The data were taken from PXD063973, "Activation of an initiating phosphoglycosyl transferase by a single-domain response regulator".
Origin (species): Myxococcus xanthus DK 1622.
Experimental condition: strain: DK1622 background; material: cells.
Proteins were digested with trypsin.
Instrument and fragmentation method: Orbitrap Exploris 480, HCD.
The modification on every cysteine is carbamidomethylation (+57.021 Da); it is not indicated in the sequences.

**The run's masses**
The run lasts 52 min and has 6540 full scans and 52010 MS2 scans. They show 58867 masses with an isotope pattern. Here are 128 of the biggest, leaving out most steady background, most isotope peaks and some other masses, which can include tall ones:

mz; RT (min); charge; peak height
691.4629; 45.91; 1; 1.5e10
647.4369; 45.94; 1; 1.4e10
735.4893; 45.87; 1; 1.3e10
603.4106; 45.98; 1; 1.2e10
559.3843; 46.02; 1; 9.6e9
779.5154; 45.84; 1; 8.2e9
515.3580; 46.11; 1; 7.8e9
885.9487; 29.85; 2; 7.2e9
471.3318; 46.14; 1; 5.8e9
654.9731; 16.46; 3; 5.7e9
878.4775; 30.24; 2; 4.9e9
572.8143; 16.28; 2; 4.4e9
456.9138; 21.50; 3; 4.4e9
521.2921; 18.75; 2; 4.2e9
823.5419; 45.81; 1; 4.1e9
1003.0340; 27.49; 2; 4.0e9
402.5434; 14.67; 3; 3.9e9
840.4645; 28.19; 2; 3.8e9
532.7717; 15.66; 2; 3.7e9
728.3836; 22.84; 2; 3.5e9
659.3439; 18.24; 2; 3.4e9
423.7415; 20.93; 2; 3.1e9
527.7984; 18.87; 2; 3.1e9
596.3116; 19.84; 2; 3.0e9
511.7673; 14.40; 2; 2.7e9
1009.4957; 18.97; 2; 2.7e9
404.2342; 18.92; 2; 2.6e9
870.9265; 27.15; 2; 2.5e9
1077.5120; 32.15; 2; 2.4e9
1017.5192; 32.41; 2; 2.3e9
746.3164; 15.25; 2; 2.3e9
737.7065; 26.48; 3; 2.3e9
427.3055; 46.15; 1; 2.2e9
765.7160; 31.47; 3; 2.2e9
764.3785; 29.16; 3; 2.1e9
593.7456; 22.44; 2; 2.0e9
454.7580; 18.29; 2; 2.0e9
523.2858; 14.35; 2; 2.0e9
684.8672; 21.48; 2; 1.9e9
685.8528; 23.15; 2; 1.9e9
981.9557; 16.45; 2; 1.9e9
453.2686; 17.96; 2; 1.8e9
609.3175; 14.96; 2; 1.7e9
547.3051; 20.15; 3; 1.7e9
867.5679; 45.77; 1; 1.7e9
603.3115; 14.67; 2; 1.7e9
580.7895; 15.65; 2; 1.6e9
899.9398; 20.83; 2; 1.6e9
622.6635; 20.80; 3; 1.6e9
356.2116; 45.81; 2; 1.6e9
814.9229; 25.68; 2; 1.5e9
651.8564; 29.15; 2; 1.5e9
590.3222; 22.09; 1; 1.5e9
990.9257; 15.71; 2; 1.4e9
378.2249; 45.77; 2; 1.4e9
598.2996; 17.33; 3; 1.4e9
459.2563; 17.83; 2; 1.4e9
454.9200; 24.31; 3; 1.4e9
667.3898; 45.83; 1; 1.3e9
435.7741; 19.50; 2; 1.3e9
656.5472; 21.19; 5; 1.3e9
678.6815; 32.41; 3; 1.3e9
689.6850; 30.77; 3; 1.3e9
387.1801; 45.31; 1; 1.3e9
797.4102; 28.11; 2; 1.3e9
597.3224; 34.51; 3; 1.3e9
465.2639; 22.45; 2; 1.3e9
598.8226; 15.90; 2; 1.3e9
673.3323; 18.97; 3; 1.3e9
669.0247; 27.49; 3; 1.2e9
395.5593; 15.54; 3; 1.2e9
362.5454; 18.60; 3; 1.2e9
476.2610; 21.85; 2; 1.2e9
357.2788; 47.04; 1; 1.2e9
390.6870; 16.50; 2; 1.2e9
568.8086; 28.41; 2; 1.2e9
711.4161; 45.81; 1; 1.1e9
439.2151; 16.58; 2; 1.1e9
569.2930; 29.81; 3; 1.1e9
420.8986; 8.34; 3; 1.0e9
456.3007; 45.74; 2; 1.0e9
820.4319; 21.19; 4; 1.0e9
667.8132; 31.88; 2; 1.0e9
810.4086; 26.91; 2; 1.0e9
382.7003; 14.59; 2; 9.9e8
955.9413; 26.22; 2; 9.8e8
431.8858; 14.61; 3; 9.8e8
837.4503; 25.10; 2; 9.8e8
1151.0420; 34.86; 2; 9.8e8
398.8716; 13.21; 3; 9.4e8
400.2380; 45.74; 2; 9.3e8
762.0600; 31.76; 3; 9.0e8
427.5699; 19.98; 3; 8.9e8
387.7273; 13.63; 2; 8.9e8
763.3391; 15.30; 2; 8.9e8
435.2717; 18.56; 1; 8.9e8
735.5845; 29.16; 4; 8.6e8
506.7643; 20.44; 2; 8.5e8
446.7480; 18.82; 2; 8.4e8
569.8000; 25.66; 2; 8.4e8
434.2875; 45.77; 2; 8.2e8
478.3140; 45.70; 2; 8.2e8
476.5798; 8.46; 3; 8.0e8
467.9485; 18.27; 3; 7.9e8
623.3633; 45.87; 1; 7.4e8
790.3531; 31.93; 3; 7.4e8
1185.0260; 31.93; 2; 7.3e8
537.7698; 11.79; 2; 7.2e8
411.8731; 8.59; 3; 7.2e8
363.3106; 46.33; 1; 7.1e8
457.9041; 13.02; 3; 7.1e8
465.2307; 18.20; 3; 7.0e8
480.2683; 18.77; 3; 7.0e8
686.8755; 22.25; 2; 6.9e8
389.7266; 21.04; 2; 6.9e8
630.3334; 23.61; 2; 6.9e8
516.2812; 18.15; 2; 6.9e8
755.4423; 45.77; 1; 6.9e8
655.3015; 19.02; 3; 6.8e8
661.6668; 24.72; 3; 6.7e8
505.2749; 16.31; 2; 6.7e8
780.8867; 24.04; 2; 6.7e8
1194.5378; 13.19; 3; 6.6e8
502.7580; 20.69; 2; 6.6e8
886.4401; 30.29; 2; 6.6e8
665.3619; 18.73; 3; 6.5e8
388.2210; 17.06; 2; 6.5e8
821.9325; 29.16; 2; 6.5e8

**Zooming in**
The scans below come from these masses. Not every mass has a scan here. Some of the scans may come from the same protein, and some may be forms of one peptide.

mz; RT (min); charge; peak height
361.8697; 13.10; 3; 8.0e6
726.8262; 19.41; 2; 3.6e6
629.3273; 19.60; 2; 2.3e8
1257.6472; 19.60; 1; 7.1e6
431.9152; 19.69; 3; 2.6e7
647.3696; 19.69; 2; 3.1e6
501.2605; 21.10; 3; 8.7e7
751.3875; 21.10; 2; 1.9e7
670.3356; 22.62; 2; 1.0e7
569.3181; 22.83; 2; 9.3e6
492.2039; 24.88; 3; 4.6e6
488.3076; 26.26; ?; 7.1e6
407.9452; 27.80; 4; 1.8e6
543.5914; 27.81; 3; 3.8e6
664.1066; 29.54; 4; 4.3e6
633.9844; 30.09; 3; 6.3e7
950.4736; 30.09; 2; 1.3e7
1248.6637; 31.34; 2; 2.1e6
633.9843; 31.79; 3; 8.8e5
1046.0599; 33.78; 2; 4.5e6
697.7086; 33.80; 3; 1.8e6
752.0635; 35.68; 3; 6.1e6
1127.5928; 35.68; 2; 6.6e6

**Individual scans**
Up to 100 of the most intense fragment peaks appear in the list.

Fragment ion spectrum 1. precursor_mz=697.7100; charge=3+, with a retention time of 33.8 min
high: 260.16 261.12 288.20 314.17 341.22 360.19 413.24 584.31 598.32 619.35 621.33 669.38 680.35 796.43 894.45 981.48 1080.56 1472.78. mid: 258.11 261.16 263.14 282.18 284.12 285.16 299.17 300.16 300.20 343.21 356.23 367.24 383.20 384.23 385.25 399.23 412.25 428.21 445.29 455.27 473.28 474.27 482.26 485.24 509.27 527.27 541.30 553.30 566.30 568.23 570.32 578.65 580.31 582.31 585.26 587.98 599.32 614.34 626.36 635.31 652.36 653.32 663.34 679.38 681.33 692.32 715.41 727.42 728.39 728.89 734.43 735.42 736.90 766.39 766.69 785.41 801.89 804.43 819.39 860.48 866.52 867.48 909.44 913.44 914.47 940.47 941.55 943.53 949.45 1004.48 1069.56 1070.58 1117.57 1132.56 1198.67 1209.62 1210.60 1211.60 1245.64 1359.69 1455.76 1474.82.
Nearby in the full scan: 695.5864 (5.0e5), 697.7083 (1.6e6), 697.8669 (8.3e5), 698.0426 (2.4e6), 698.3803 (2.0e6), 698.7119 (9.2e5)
Ion assignments: y2 at 260.16; y5 at 619.35; b3 at 341.22; b4 at 412.25; b5 at 541.30; b9 at 1004.48; b12 at 1359.69; b12(2+) at 680.35; b13 at 1472.78; b13(2+) at 736.90; b14(2+) at 785.41; b13-NH3 at 1455.76; b13-NH3(2+) at 728.39; b13-NH3(2+) M+1 at 728.89
Top candidate: INLAEQGYDLNKIPYVIQ (98%)
Source protein: Mutual gliding-motility protein MglA (mglA, Q1DB04)

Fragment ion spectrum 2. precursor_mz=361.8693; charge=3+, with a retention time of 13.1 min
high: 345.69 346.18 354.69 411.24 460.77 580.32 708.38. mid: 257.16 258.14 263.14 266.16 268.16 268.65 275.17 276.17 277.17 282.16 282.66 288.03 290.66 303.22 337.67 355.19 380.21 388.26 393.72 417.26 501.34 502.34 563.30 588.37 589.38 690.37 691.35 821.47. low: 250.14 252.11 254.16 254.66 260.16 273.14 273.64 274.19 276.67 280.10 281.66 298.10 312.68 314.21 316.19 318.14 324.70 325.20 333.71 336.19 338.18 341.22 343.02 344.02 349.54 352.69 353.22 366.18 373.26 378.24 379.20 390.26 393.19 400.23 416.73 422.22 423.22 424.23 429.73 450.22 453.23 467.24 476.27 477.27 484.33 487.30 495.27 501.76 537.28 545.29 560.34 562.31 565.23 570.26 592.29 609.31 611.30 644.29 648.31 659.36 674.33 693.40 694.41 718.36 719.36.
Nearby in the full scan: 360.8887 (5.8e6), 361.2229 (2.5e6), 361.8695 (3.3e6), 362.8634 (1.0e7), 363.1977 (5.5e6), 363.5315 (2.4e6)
Ion assignments: y2 at 303.22; y3 at 417.26; y4 at 580.32; y4(2+) at 290.66; y5 at 708.38; y5(2+) at 354.69; y6 at 821.47; y6(2+) at 411.24; y7(2+) at 460.77; b2 at 263.14; y3-NH3 at 400.23; y4-H2O at 562.31; y4-NH3 at 563.30; y5-NH3 at 691.35; y5-NH3(2+) at 346.18; internal-VIQ at 341.22
Top candidate: YVIQYNKR (99%)
Source protein: Mutual gliding-motility protein MglA (mglA, Q1DB04)

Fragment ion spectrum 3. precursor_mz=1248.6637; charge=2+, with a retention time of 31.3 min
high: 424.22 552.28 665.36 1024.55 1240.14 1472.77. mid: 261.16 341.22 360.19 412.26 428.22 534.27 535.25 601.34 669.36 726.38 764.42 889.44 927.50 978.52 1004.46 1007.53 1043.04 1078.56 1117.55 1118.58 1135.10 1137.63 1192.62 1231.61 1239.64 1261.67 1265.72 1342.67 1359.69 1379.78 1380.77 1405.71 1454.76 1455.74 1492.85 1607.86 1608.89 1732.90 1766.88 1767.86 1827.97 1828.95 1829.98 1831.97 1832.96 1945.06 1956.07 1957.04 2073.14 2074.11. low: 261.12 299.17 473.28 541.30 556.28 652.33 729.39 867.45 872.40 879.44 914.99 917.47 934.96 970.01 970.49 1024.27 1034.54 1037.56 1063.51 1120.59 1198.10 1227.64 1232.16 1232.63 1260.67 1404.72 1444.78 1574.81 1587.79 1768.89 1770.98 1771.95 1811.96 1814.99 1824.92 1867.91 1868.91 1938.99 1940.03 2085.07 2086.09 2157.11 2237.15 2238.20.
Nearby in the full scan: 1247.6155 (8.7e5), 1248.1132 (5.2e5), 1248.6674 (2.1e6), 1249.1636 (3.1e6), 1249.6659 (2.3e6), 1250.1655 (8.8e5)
Relative to scan 1, the neutral mass is about 405.20 Da heavier. Shared peaks include scan 1's b3, b4, b5, b9, b12 and b13. Moved by the same mass: that scan's y2 to 665.36 (y5 here), y5 to 1024.55 (y8 here).
Ion assignments: y2 at 261.16; y3 at 424.22; y4 at 552.28; y5 at 665.36; y7 at 927.50; y8 at 1024.55; y9 at 1137.63; y10 at 1265.72; y11 at 1379.78; y12 at 1492.85; y13 at 1607.86; y15 at 1827.97; y16(2+) at 978.52; y17 at 2085.07; y17(2+) at 1043.04; y18(2+) at 1078.56; y19(2+) at 1135.10; b3 at 341.22; b4 at 412.26; b5 at 541.30; b6 at 669.36; b7 at 726.38; b8 at 889.44; b9 at 1004.46; b10 at 1117.55; b11 at 1231.61; b12 at 1359.69; b13 at 1472.77; b15 at 1732.90; b16 at 1831.97; b17 at 1945.06; b18 at 2073.14; b19(2+) at 1118.58; y4-H2O at 534.27; y4-NH3 at 535.25; y8-NH3 at 1007.53; y9-NH3 at 1120.59; y16-NH3 at 1938.99; y16-NH3(2+) at 970.01; y17-NH3(2+) at 1034.54; b6-NH3 at 652.33; b8-NH3 at 872.40; b12-NH3 at 1342.67; b13-H2O at 1454.76; b13-NH3 at 1455.74; a13 at 1444.78; p-H2O(2+) at 1239.64; p-NH3(2+) at 1240.14; internal-PY at 261.12; internal-NLA at 299.17; internal-PYV at 360.19; internal-NLAE at 428.22; internal-PYVIQ at 601.34
Top candidate: INLAEQGYDLNKIPYVIQYNK (99%)
Source protein: Mutual gliding-motility protein MglA (mglA, Q1DB04)

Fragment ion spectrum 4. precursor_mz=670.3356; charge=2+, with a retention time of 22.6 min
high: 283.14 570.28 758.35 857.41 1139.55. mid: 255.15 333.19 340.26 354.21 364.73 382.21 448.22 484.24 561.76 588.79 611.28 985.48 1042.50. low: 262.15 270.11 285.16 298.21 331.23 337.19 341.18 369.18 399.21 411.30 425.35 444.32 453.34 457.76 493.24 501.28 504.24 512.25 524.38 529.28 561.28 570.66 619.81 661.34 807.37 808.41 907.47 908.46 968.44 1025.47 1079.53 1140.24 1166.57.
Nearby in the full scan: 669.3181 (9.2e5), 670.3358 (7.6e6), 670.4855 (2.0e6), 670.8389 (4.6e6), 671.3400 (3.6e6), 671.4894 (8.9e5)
Ion assignments: y2 at 262.15; y3 at 333.19; y4 at 448.22; y5 at 611.28; y6 at 758.35; y7 at 857.41; y8 at 985.48; y8(2+) at 493.24; y9 at 1042.50; y10 at 1139.55; y10(2+) at 570.28; y11(2+) at 619.81; y8-NH3 at 968.44; y8-H2O(2+) at 484.24; y9-NH3 at 1025.47; y10-H2O(2+) at 561.28; y10-NH3(2+) at 561.76; b4-H2O at 337.19; internal-PGQ at 283.14; internal-GQV at 285.16; internal-VPGQ at 382.21; internal-PGQVF at 529.28
Top candidate: TVPGQVFYDASR (99%)
Source protein: Mutual gliding-motility protein MglA (mglA, Q1DB04)

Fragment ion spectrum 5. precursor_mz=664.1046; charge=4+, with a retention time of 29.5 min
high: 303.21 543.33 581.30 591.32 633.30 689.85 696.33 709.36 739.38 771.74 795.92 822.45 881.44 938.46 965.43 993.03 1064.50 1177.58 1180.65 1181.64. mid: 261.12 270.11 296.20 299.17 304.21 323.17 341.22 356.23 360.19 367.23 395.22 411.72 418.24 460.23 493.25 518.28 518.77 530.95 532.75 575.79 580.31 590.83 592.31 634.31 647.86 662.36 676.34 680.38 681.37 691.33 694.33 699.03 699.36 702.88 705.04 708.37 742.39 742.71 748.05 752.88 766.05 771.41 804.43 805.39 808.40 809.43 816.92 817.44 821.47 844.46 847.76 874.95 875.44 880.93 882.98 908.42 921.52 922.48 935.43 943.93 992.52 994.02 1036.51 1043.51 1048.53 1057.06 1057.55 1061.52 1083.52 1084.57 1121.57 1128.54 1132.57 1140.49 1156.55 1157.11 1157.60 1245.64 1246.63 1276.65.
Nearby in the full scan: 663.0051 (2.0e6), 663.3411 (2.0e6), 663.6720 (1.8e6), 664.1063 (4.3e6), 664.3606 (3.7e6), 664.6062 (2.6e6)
Relative to scan 3, this peptide measures about 157.08 Da heavier. The peaks in common include scan 3's b3. Moved by the same mass: that scan's y2 to 418.24 (y3 here), y3 to 581.30 (y4 here), y4 to 709.36 (y5 here), y5 to 822.45 (y6 here), y7 to 1084.57 (y8 here).
Ion assignments: y2 at 303.21; y3 at 418.24; y4 at 581.30; y5 at 709.36; y6 at 822.45; y6(2+) at 411.72; y7 at 921.52; y8 at 1084.57; y9 at 1181.64; y9(2+) at 591.32; y10(2+) at 647.86; y14(2+) at 882.98; y16(2+) at 993.03; y16(3+) at 662.36; y17(2+) at 1057.06; y17(3+) at 705.04; y18(2+) at 1121.57; y18(3+) at 748.05; y19(2+) at 1157.11; y19(3+) at 771.74; y20(3+) at 809.43; b3 at 341.22; y17-NH3(2+) at 1048.53; b4-NH3 at 395.22; b7-H2O at 708.37; internal-LNK at 356.23; internal-PYV at 360.19
Top candidate: INLAEQGYDLNKIPYVIQYN[Deamidated]KR (99%)
Source protein: Mutual gliding-motility protein MglA (mglA, Q1DB04)

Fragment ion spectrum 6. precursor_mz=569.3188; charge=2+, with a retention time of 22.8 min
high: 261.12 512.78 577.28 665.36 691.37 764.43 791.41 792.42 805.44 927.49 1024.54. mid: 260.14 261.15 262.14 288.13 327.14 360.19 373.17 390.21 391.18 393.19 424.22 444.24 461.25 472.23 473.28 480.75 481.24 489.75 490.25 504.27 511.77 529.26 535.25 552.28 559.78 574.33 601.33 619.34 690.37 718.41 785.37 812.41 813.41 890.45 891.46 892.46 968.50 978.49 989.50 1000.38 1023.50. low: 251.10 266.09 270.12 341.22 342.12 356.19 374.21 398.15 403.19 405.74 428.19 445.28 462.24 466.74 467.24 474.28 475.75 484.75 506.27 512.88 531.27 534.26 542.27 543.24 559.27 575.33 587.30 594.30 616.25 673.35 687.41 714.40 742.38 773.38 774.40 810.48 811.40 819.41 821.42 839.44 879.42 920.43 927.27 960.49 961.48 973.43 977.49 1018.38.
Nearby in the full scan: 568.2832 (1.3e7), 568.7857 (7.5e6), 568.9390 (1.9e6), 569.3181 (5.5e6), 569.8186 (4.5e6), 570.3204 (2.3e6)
Against scan 3, this peptide measures about 1358.69 Da lighter. The peaks in common include scan 3's y2, y3, y4, y5, y7 and y8. Shifted by that mass: that scan's b15 to 374.21 (b3 here), b16 to 473.28 (b4 here).
Ion assignments: y2 at 261.15; y3 at 424.22; y4 at 552.28; y5 at 665.36; y6 at 764.43; y7 at 927.49; y8 at 1024.54; y8(2+) at 512.78; b3 at 374.21; b4 at 473.28; y4-NH3 at 535.25; y8-NH3(2+) at 504.27; b3-H2O at 356.19; internal-PYV at 360.19
Top candidate: IPYVIQYNK (99%)
Source protein: Mutual gliding-motility protein MglA (mglA, Q1DB04)

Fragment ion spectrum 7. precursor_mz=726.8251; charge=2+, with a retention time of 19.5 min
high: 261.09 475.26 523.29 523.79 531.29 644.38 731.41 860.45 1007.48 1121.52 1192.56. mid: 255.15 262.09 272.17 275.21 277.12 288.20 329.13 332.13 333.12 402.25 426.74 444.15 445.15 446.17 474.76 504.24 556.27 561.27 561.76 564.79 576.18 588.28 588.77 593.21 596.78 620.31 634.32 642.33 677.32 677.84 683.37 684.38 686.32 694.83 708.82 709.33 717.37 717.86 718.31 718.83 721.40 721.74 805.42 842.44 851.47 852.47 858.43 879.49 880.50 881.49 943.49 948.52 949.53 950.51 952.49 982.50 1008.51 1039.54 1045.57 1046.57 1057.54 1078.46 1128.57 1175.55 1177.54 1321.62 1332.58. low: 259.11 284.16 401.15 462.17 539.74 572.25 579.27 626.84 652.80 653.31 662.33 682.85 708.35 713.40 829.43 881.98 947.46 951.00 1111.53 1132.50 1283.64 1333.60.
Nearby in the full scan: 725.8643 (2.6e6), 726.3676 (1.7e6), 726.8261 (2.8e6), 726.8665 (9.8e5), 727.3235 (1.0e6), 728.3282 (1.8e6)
Ion assignments: y2 at 288.20; y3 at 402.25; y4 at 531.29; y5 at 644.38; y6 at 731.41; y7 at 860.45; y8 at 1007.48; y8(2+) at 504.24; y9 at 1121.52; y9(2+) at 561.27; y10 at 1192.56; y10(2+) at 596.78; y11 at 1321.62; b2 at 261.09; b3 at 332.13; b4 at 446.17; b5 at 593.21; y6-H2O at 713.40; y7-H2O at 842.44; y8-CH4SO at 943.49; y9-CH4SO at 1057.54; y10-CH4SO at 1128.57; y10-NH3 at 1175.55; y10-CH4SO(2+) at 564.79; y10-NH3(2+) at 588.28; y11-NH3(2+) at 652.80; b5-NH3 at 576.18; p-CH4SO(2+) at 694.83; p-NH3(2+) at 718.31; internal-ANM[Oxidation] at 333.12; internal-EANM[Oxidation] at 462.17
Top candidate: MEANM[Oxidation]ESLENLR (99%)
Source protein: Mutual gliding-motility protein MglA (mglA, Q1DB04)

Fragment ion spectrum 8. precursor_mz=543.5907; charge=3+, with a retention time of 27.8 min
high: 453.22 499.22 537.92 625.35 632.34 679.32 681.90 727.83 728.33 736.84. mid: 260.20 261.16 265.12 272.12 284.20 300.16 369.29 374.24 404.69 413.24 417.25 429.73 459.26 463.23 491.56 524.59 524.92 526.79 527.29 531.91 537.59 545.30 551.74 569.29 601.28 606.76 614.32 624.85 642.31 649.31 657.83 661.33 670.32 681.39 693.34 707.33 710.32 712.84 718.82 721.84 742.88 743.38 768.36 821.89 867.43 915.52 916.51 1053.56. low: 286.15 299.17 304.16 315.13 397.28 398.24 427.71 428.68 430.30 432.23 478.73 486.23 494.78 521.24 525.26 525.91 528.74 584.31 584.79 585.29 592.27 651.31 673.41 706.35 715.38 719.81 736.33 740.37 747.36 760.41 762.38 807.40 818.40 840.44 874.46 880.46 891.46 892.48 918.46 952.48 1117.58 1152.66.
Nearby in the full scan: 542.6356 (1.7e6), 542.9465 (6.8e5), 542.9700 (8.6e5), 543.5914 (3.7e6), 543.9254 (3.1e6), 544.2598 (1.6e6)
Ion assignments: y2 at 304.16; y3 at 417.25; y4 at 545.30; y5 at 632.34; y7(2+) at 428.68; y9(2+) at 551.74; y10(2+) at 601.28; y12(2+) at 679.32; y12(3+) at 453.22; y13(2+) at 736.84; y13(3+) at 491.56; y14(3+) at 524.59; b3 at 272.12; b6 at 527.29; y2-H2O at 286.15; y5-H2O at 614.32; y10-H2O(2+) at 592.27; y11-NH3(2+) at 642.31; y12-H2O(2+) at 670.32; y13-H2O(2+) at 727.83; y13-NH3(2+) at 728.33; p-H2O(3+) at 537.59; p-NH3(3+) at 537.92
Top candidate: GVDGVVFVADSQIER with a calcium ion in place of two protons (+37.947 Da) (unlocalised) (90%)
Source protein: Mutual gliding-motility protein MglA (mglA, Q1DB04)

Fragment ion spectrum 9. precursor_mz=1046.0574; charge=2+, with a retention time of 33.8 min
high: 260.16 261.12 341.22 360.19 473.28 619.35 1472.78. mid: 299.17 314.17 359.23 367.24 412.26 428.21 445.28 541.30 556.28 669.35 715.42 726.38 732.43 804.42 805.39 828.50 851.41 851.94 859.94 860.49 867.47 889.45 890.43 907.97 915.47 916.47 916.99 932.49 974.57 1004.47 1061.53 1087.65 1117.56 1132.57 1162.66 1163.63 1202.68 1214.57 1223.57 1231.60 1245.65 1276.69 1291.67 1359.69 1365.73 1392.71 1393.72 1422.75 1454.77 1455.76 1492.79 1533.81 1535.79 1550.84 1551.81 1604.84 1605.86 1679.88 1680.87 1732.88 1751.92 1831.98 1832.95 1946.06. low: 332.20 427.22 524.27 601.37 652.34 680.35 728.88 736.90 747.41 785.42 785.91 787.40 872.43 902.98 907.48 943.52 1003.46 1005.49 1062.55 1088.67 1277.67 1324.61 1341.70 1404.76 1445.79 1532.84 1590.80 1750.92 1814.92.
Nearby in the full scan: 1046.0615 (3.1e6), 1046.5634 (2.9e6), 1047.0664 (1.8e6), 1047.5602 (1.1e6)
Same neutral mass as scan 1, at another charge and at about the same time. The peaks in common include scan 1's b9, b12, b12(2+), b13, b13(2+), b14(2+), y2 and y5.
Ion assignments: y2 at 260.16; y3 at 359.23; y5 at 619.35; y6 at 732.43; y8 at 974.57; y9 at 1087.65; y10 at 1202.68; y11 at 1365.73; y12 at 1422.75; y13 at 1550.84; y14 at 1679.88; y15 at 1750.92; y16(2+) at 932.49; b3 at 341.22; b4 at 412.26; b5 at 541.30; b6 at 669.35; b7 at 726.38; b8 at 889.45; b9 at 1004.47; b10 at 1117.56; b11 at 1231.60; b12 at 1359.69; b12(2+) at 680.35; b13 at 1472.78; b13(2+) at 736.90; b14(2+) at 785.42; b15 at 1732.88; b16 at 1831.98; b16(2+) at 916.47; y12-H2O at 1404.76; y13-H2O at 1532.84; y13-NH3 at 1533.81; b5-NH3 at 524.27; b6-NH3 at 652.34; b11-NH3 at 1214.57; b12-H2O at 1341.70; b13-H2O at 1454.77; b13-NH3 at 1455.76; b14-H2O at 1551.81; b16-NH3 at 1814.92; b16-H2O(2+) at 907.48; b16-NH3(2+) at 907.97; internal-PY at 261.12; internal-NLA at 299.17; internal-LAE at 314.17; internal-PYV at 360.19; internal-NLAE at 428.21; internal-IPYV at 473.28; y15 M+1 at 1751.92
Top candidate: INLAEQGYDLNKIPYVIQ (99%)
Source protein: Mutual gliding-motility protein MglA (mglA, Q1DB04)

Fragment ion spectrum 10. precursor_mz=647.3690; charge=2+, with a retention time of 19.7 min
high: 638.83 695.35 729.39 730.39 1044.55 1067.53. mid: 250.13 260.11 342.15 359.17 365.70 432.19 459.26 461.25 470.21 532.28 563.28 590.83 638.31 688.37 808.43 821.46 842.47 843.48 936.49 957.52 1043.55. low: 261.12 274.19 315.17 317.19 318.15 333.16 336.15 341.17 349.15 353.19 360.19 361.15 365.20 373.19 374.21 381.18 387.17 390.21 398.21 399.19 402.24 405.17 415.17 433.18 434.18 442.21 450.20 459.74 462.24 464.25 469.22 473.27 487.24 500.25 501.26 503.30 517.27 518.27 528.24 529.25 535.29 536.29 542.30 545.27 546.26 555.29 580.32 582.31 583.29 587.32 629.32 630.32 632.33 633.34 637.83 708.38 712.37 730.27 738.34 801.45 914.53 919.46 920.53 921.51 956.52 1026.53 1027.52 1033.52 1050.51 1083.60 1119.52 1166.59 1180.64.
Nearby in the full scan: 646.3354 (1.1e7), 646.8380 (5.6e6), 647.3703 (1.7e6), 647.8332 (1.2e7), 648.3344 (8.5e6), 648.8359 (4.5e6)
Compared with scan 6, the neutral mass is about 156.10 Da heavier. Shared peaks include scan 6's b3 and b4. Shifted by that mass: that scan's y3 to 580.32 (y4 here), y4 to 708.38 (y5 here), y5 to 821.46 (y6 here), y6 to 920.53 (y7 here), y7 to 1083.60 (y8 here).
Ion assignments: y4 at 580.32; y5 at 708.38; y6 at 821.46; y7 at 920.53; y8 at 1083.60; y8(2+) at 542.30; y9 at 1180.64; y9(2+) at 590.83; b3 at 374.21; b4 at 473.27; y9-NH3(2+) at 582.31
Top candidate: IPYVIQYNKR (90%)
Source protein: Mutual gliding-motility protein MglA (mglA, Q1DB04)
Apparently also in the isolation window: TFSNLPETQVR [z=2] - y2 at 274.19; b3 at 336.15; y3 at 402.24; b4 at 450.20; y4 at 503.30; b5 at 563.28; y5 at 632.33; y6 at 729.39; y7 at 842.47; y8 at 956.52; y9 at 1043.55

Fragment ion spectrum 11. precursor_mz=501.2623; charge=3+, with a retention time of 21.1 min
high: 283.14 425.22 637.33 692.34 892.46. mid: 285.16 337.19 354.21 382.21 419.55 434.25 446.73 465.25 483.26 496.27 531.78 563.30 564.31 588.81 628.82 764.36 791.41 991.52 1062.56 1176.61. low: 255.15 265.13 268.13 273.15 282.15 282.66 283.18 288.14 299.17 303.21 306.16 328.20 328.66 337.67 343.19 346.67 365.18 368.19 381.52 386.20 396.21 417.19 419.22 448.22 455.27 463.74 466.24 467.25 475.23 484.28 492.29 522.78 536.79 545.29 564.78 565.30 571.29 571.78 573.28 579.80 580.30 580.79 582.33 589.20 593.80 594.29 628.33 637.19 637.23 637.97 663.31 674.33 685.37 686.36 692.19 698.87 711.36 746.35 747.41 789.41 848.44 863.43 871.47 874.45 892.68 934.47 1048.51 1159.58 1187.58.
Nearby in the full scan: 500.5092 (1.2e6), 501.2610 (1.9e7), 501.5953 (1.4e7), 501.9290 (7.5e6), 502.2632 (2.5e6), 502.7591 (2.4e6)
Ion assignments: y2 at 303.21; y3 at 434.25; y4 at 563.30; y4(2+) at 282.15; y5 at 692.34; y5(2+) at 346.67; y6 at 791.41; y6(2+) at 396.21; y7 at 892.46; y7(2+) at 446.73; y8 at 991.52; y8(2+) at 496.27; y9 at 1062.56; y9(2+) at 531.78; y10 at 1176.61; y10(2+) at 588.81; y11(2+) at 637.33; y11(3+) at 425.22; b7 at 711.36; y4-H2O at 545.29; y4-H2O(2+) at 273.15; y5-H2O at 674.33; y5-H2O(2+) at 337.67; y7-H2O at 874.45; y9-H2O(2+) at 522.78; y10-NH3 at 1159.58; y10-H2O(2+) at 579.80; y10-NH3(2+) at 580.30; y11-H2O(2+) at 628.33; y11-NH3(2+) at 628.82; y12-NH3(2+) at 685.37; internal-PNA at 283.14; internal-NAV at 285.16; internal-PNAV at 382.21; internal-NAVT at 386.20; internal-EMR at 417.19; internal-PNAVT at 483.26; internal-PNAVTV at 582.33
Top candidate: DLPNAVTVEEMRK (99%)
Source protein: Mutual gliding-motility protein MglA (mglA, Q1DB04)

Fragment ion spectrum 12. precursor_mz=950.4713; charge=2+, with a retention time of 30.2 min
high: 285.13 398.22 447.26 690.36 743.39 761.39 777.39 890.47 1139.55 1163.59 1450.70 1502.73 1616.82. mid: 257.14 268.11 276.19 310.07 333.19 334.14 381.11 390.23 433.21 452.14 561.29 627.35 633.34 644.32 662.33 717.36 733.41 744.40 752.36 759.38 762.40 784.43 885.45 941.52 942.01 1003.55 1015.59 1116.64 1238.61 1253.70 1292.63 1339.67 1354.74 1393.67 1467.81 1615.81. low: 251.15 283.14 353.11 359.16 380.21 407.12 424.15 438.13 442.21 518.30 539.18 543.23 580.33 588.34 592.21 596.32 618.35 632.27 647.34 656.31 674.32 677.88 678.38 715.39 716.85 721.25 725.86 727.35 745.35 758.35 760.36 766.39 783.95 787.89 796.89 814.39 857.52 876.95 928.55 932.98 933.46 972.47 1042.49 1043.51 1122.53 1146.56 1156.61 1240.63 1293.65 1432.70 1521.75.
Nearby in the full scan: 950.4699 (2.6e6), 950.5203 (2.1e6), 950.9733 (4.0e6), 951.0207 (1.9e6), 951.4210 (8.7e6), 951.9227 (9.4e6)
Relative to scan 4, the neutral mass is about 560.27 Da heavier. Shared peaks include that scan's y3, y6, y9 and y10.
Ion assignments: y3 at 333.19; y6 at 758.35; y9 at 1042.49; y10 at 1139.55; y11 at 1238.61; y12 at 1339.67; y13 at 1502.73; y14 at 1615.81; y15(2+) at 876.95; b2 at 285.13; b3 at 398.22; b5 at 662.33; b6 at 761.39; y10-NH3 at 1122.53; b3-H2O at 380.21; b5-H2O at 644.32; b6-H2O at 743.39; a2 at 257.14; a6 at 733.41; internal-PGQ at 283.14; y14 M+1 at 1616.82
Top candidate: FHLYTVPGQVFYDASR (99%)
Source protein: Mutual gliding-motility protein MglA (mglA, Q1DB04)

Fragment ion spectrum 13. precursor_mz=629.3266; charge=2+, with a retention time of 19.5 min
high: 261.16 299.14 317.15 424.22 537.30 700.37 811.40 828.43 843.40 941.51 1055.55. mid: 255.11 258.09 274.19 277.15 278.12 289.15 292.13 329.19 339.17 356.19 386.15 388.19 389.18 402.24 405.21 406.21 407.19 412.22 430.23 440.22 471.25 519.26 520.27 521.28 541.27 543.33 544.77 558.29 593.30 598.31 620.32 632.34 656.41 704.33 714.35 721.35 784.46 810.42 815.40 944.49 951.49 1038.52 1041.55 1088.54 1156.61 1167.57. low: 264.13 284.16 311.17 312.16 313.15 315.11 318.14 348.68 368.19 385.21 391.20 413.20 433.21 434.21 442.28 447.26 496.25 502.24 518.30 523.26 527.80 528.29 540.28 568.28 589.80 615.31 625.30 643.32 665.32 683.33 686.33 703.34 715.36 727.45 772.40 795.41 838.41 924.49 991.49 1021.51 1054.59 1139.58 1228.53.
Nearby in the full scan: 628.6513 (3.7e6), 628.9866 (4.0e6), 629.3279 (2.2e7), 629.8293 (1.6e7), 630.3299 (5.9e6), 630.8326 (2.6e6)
Ion assignments: y2 at 261.16; y3 at 424.22; y4 at 537.30; y5 at 700.37; y6 at 828.43; y7 at 941.51; y8 at 1055.55; y9 at 1156.61; b3 at 317.15; b4 at 430.23; b5 at 558.29; b6 at 721.35; y3-H2O at 406.21; y3-NH3 at 407.19; y6-NH3 at 811.40; y7-NH3 at 924.49; y8-NH3 at 1038.52; y9-NH3 at 1139.58; b3-H2O at 299.14; b4-H2O at 412.22; b4-NH3 at 413.20; b5-H2O at 540.28; b5-NH3 at 541.27; b6-H2O at 703.34; b6-NH3 at 704.33; a3 at 289.15; a4 at 402.24; p-H2O(2+) at 620.32; internal-QY-CO at 264.13; internal-YI at 277.15; internal-YN at 278.12; internal-QY at 292.13; internal-NLQ at 356.19; internal-IYN at 391.20; internal-LQY at 405.21; internal-YIY at 440.22; internal-LQYI at 518.30; internal-NLQY at 519.26; internal-QYIY at 568.28
Top candidate: TTNLQYIYNK (99%)
Source protein: Mutual gliding-motility protein MglA (mglA, Q1DB04)

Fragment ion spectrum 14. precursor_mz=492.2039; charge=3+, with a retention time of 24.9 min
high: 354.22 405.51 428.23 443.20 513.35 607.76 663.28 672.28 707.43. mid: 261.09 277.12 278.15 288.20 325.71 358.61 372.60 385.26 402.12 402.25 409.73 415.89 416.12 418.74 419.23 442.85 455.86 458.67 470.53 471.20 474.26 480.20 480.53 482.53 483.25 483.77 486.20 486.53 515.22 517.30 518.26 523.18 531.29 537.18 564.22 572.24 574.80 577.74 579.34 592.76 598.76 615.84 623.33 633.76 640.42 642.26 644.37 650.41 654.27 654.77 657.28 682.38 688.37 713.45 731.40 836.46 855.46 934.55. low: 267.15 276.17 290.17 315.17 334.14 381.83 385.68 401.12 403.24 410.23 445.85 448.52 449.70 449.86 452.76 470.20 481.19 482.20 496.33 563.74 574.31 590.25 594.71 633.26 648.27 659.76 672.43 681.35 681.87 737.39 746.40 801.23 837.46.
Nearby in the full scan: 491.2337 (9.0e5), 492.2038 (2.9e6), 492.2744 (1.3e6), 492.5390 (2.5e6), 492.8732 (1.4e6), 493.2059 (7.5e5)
Compared with scan 7, this peptide measures about 21.95 Da heavier. Shared peaks include that scan's b2, y2, y3, y4, y5 and y6. Moved by the same mass, divided by the ion's charge: that scan's y8(2+) to 515.22, y9(2+) to 572.24, y10(2+) to 607.76.
Ion assignments: y2 at 288.20; y3 at 402.25; y4 at 531.29; y5 at 644.37; y6 at 731.40; y7(2+) at 449.70; y8(2+) at 515.22; y9(2+) at 572.24; y9(3+) at 381.83; y10(2+) at 607.76; y10(3+) at 405.51; y11(2+) at 672.28; y11(3+) at 448.52; b2 at 261.09; y9-NH3(2+) at 563.74; y10-H2O(2+) at 598.76; y11-H2O(2+) at 663.28; p-H2O(3+) at 486.20; p-NH3(3+) at 486.53
Top candidate: MEANMESLENLR and a calcium ion in place of two protons (+37.947 Da), position not fixed by the fragments (90%)
Source protein: Mutual gliding-motility protein MglA (mglA, Q1DB04)

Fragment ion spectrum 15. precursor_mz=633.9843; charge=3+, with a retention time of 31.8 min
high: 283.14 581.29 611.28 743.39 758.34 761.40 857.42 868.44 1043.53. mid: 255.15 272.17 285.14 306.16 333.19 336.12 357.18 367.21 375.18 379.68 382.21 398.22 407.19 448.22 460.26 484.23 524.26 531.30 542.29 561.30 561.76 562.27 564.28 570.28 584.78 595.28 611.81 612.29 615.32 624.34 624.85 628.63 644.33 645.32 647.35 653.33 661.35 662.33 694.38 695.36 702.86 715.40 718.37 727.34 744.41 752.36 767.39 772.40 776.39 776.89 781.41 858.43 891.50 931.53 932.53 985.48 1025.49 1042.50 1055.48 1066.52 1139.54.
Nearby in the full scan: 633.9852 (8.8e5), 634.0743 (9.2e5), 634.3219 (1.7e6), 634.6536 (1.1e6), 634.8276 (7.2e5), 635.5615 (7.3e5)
The same neutral mass as scan 12, at another charge, but 2 min later. Recurring here: scan 12's b2, b3, b5, b6, y3, y6, y9 and y10.
Ion assignments: y3 at 333.19; y4 at 448.22; y5 at 611.28; y6 at 758.34; y6(2+) at 379.68; y7 at 857.42; y8 at 985.48; y9 at 1042.50; y10 at 1139.54; y10(2+) at 570.28; b2 at 285.14; b3 at 398.22; b5 at 662.33; b6 at 761.40; b9 at 1043.53; y8-H2O(2+) at 484.23; y10-NH3(2+) at 561.76; b6-H2O at 743.39; internal-PGQ at 283.14; internal-VPGQ at 382.21; y10-NH3(2+) M+1 at 562.27
Top candidate: FHLYTVPGQVFYDASR (99%)
Source protein: Mutual gliding-motility protein MglA (mglA, Q1DB04)
Apparently also in the isolation window: SHGIELDNKEVVTELSSLGYDVK [z=4] - y5 at 581.29; y6 at 694.38; b7 at 752.36; y7 at 781.41; y8 at 868.44

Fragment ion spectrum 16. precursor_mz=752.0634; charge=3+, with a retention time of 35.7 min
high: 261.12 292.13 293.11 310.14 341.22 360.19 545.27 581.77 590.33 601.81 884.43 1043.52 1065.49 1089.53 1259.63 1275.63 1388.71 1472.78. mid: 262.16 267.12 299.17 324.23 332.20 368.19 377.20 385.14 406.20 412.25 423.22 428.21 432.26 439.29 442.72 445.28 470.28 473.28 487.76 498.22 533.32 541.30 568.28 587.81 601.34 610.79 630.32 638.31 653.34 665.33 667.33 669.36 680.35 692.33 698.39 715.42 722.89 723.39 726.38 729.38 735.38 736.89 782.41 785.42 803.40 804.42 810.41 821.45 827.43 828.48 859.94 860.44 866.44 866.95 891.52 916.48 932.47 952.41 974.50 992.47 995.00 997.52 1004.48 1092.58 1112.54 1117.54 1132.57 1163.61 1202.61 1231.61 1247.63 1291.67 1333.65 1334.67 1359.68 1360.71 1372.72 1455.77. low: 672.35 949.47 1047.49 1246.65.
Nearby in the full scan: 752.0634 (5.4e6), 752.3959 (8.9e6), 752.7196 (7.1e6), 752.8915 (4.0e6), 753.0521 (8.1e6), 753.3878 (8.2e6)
Compared with scan 1, the neutral mass is about 163.06 Da heavier. The peaks in common include scan 1's b4, b5, b9, b12, b12(2+), b13, b13(2+) and b14(2+). Shifted by that mass: that scan's y2 to 423.22 (y3 here), y5 to 782.41 (y6 here).
Ion assignments: y2 at 310.14; y3 at 423.22; y6 at 782.41; b3 at 341.22; b4 at 412.25; b5 at 541.30; b6 at 669.36; b7 at 726.38; b9 at 1004.48; b10 at 1117.54; b11 at 1231.61; b12 at 1359.68; b12(2+) at 680.35; b13 at 1472.78; b13(2+) at 736.89; b14(2+) at 785.42; b15(2+) at 866.95; b16(2+) at 916.48; y2-H2O at 292.13; y2-NH3 at 293.11; y3-NH3 at 406.20; a7 at 698.39
Top candidate: INLAEQGYDLNKIPYVIQY (99%)
Source protein: Mutual gliding-motility protein MglA (mglA, Q1DB04)

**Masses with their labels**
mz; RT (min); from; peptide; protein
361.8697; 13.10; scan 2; YVIQYNKR; mglA
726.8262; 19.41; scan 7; MEANM[Oxidation]ESLENLR; mglA
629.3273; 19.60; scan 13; TTNLQYIYNK; mglA
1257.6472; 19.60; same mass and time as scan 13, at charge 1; TTNLQYIYNK; mglA
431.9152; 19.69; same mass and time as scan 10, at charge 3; IPYVIQYNKR; mglA
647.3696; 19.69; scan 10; IPYVIQYNKR; mglA
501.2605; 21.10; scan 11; DLPNAVTVEEMRK; mglA
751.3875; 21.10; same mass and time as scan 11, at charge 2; DLPNAVTVEEMRK; mglA
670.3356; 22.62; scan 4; TVPGQVFYDASR; mglA
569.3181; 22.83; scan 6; IPYVIQYNK; mglA
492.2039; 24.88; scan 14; MEANMESLENLR with a calcium ion in place of two protons (+37.947 Da) (unlocalised); mglA
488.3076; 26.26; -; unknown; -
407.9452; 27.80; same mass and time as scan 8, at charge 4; GVDGVVFVADSQIER + a calcium ion in place of two protons (+37.947 Da) (site open); mglA
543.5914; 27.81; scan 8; GVDGVVFVADSQIER + a calcium ion in place of two protons (+37.947 Da) (site open); mglA
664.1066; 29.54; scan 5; INLAEQGYDLNKIPYVIQYN[Deamidated]KR; mglA
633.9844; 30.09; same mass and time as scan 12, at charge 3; FHLYTVPGQVFYDASR; mglA
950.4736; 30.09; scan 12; FHLYTVPGQVFYDASR; mglA
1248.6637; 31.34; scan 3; INLAEQGYDLNKIPYVIQYNK; mglA
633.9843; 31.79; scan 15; FHLYTVPGQVFYDASR; mglA
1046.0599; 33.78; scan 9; INLAEQGYDLNKIPYVIQ; mglA
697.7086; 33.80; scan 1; INLAEQGYDLNKIPYVIQ; mglA
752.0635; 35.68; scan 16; INLAEQGYDLNKIPYVIQY; mglA
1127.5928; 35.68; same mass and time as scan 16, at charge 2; INLAEQGYDLNKIPYVIQY; mglA

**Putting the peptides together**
- Scans 1, 2, 3, 4, 5, 6, 7, 8, 9, 10, 11, 12, 13, 14, 15 and 16: 13 peptides of Mutual gliding-motility protein MglA (mglA, Q1DB04). These scans cover residues 26-35, 74-89 and 95-156 of its 195 residues.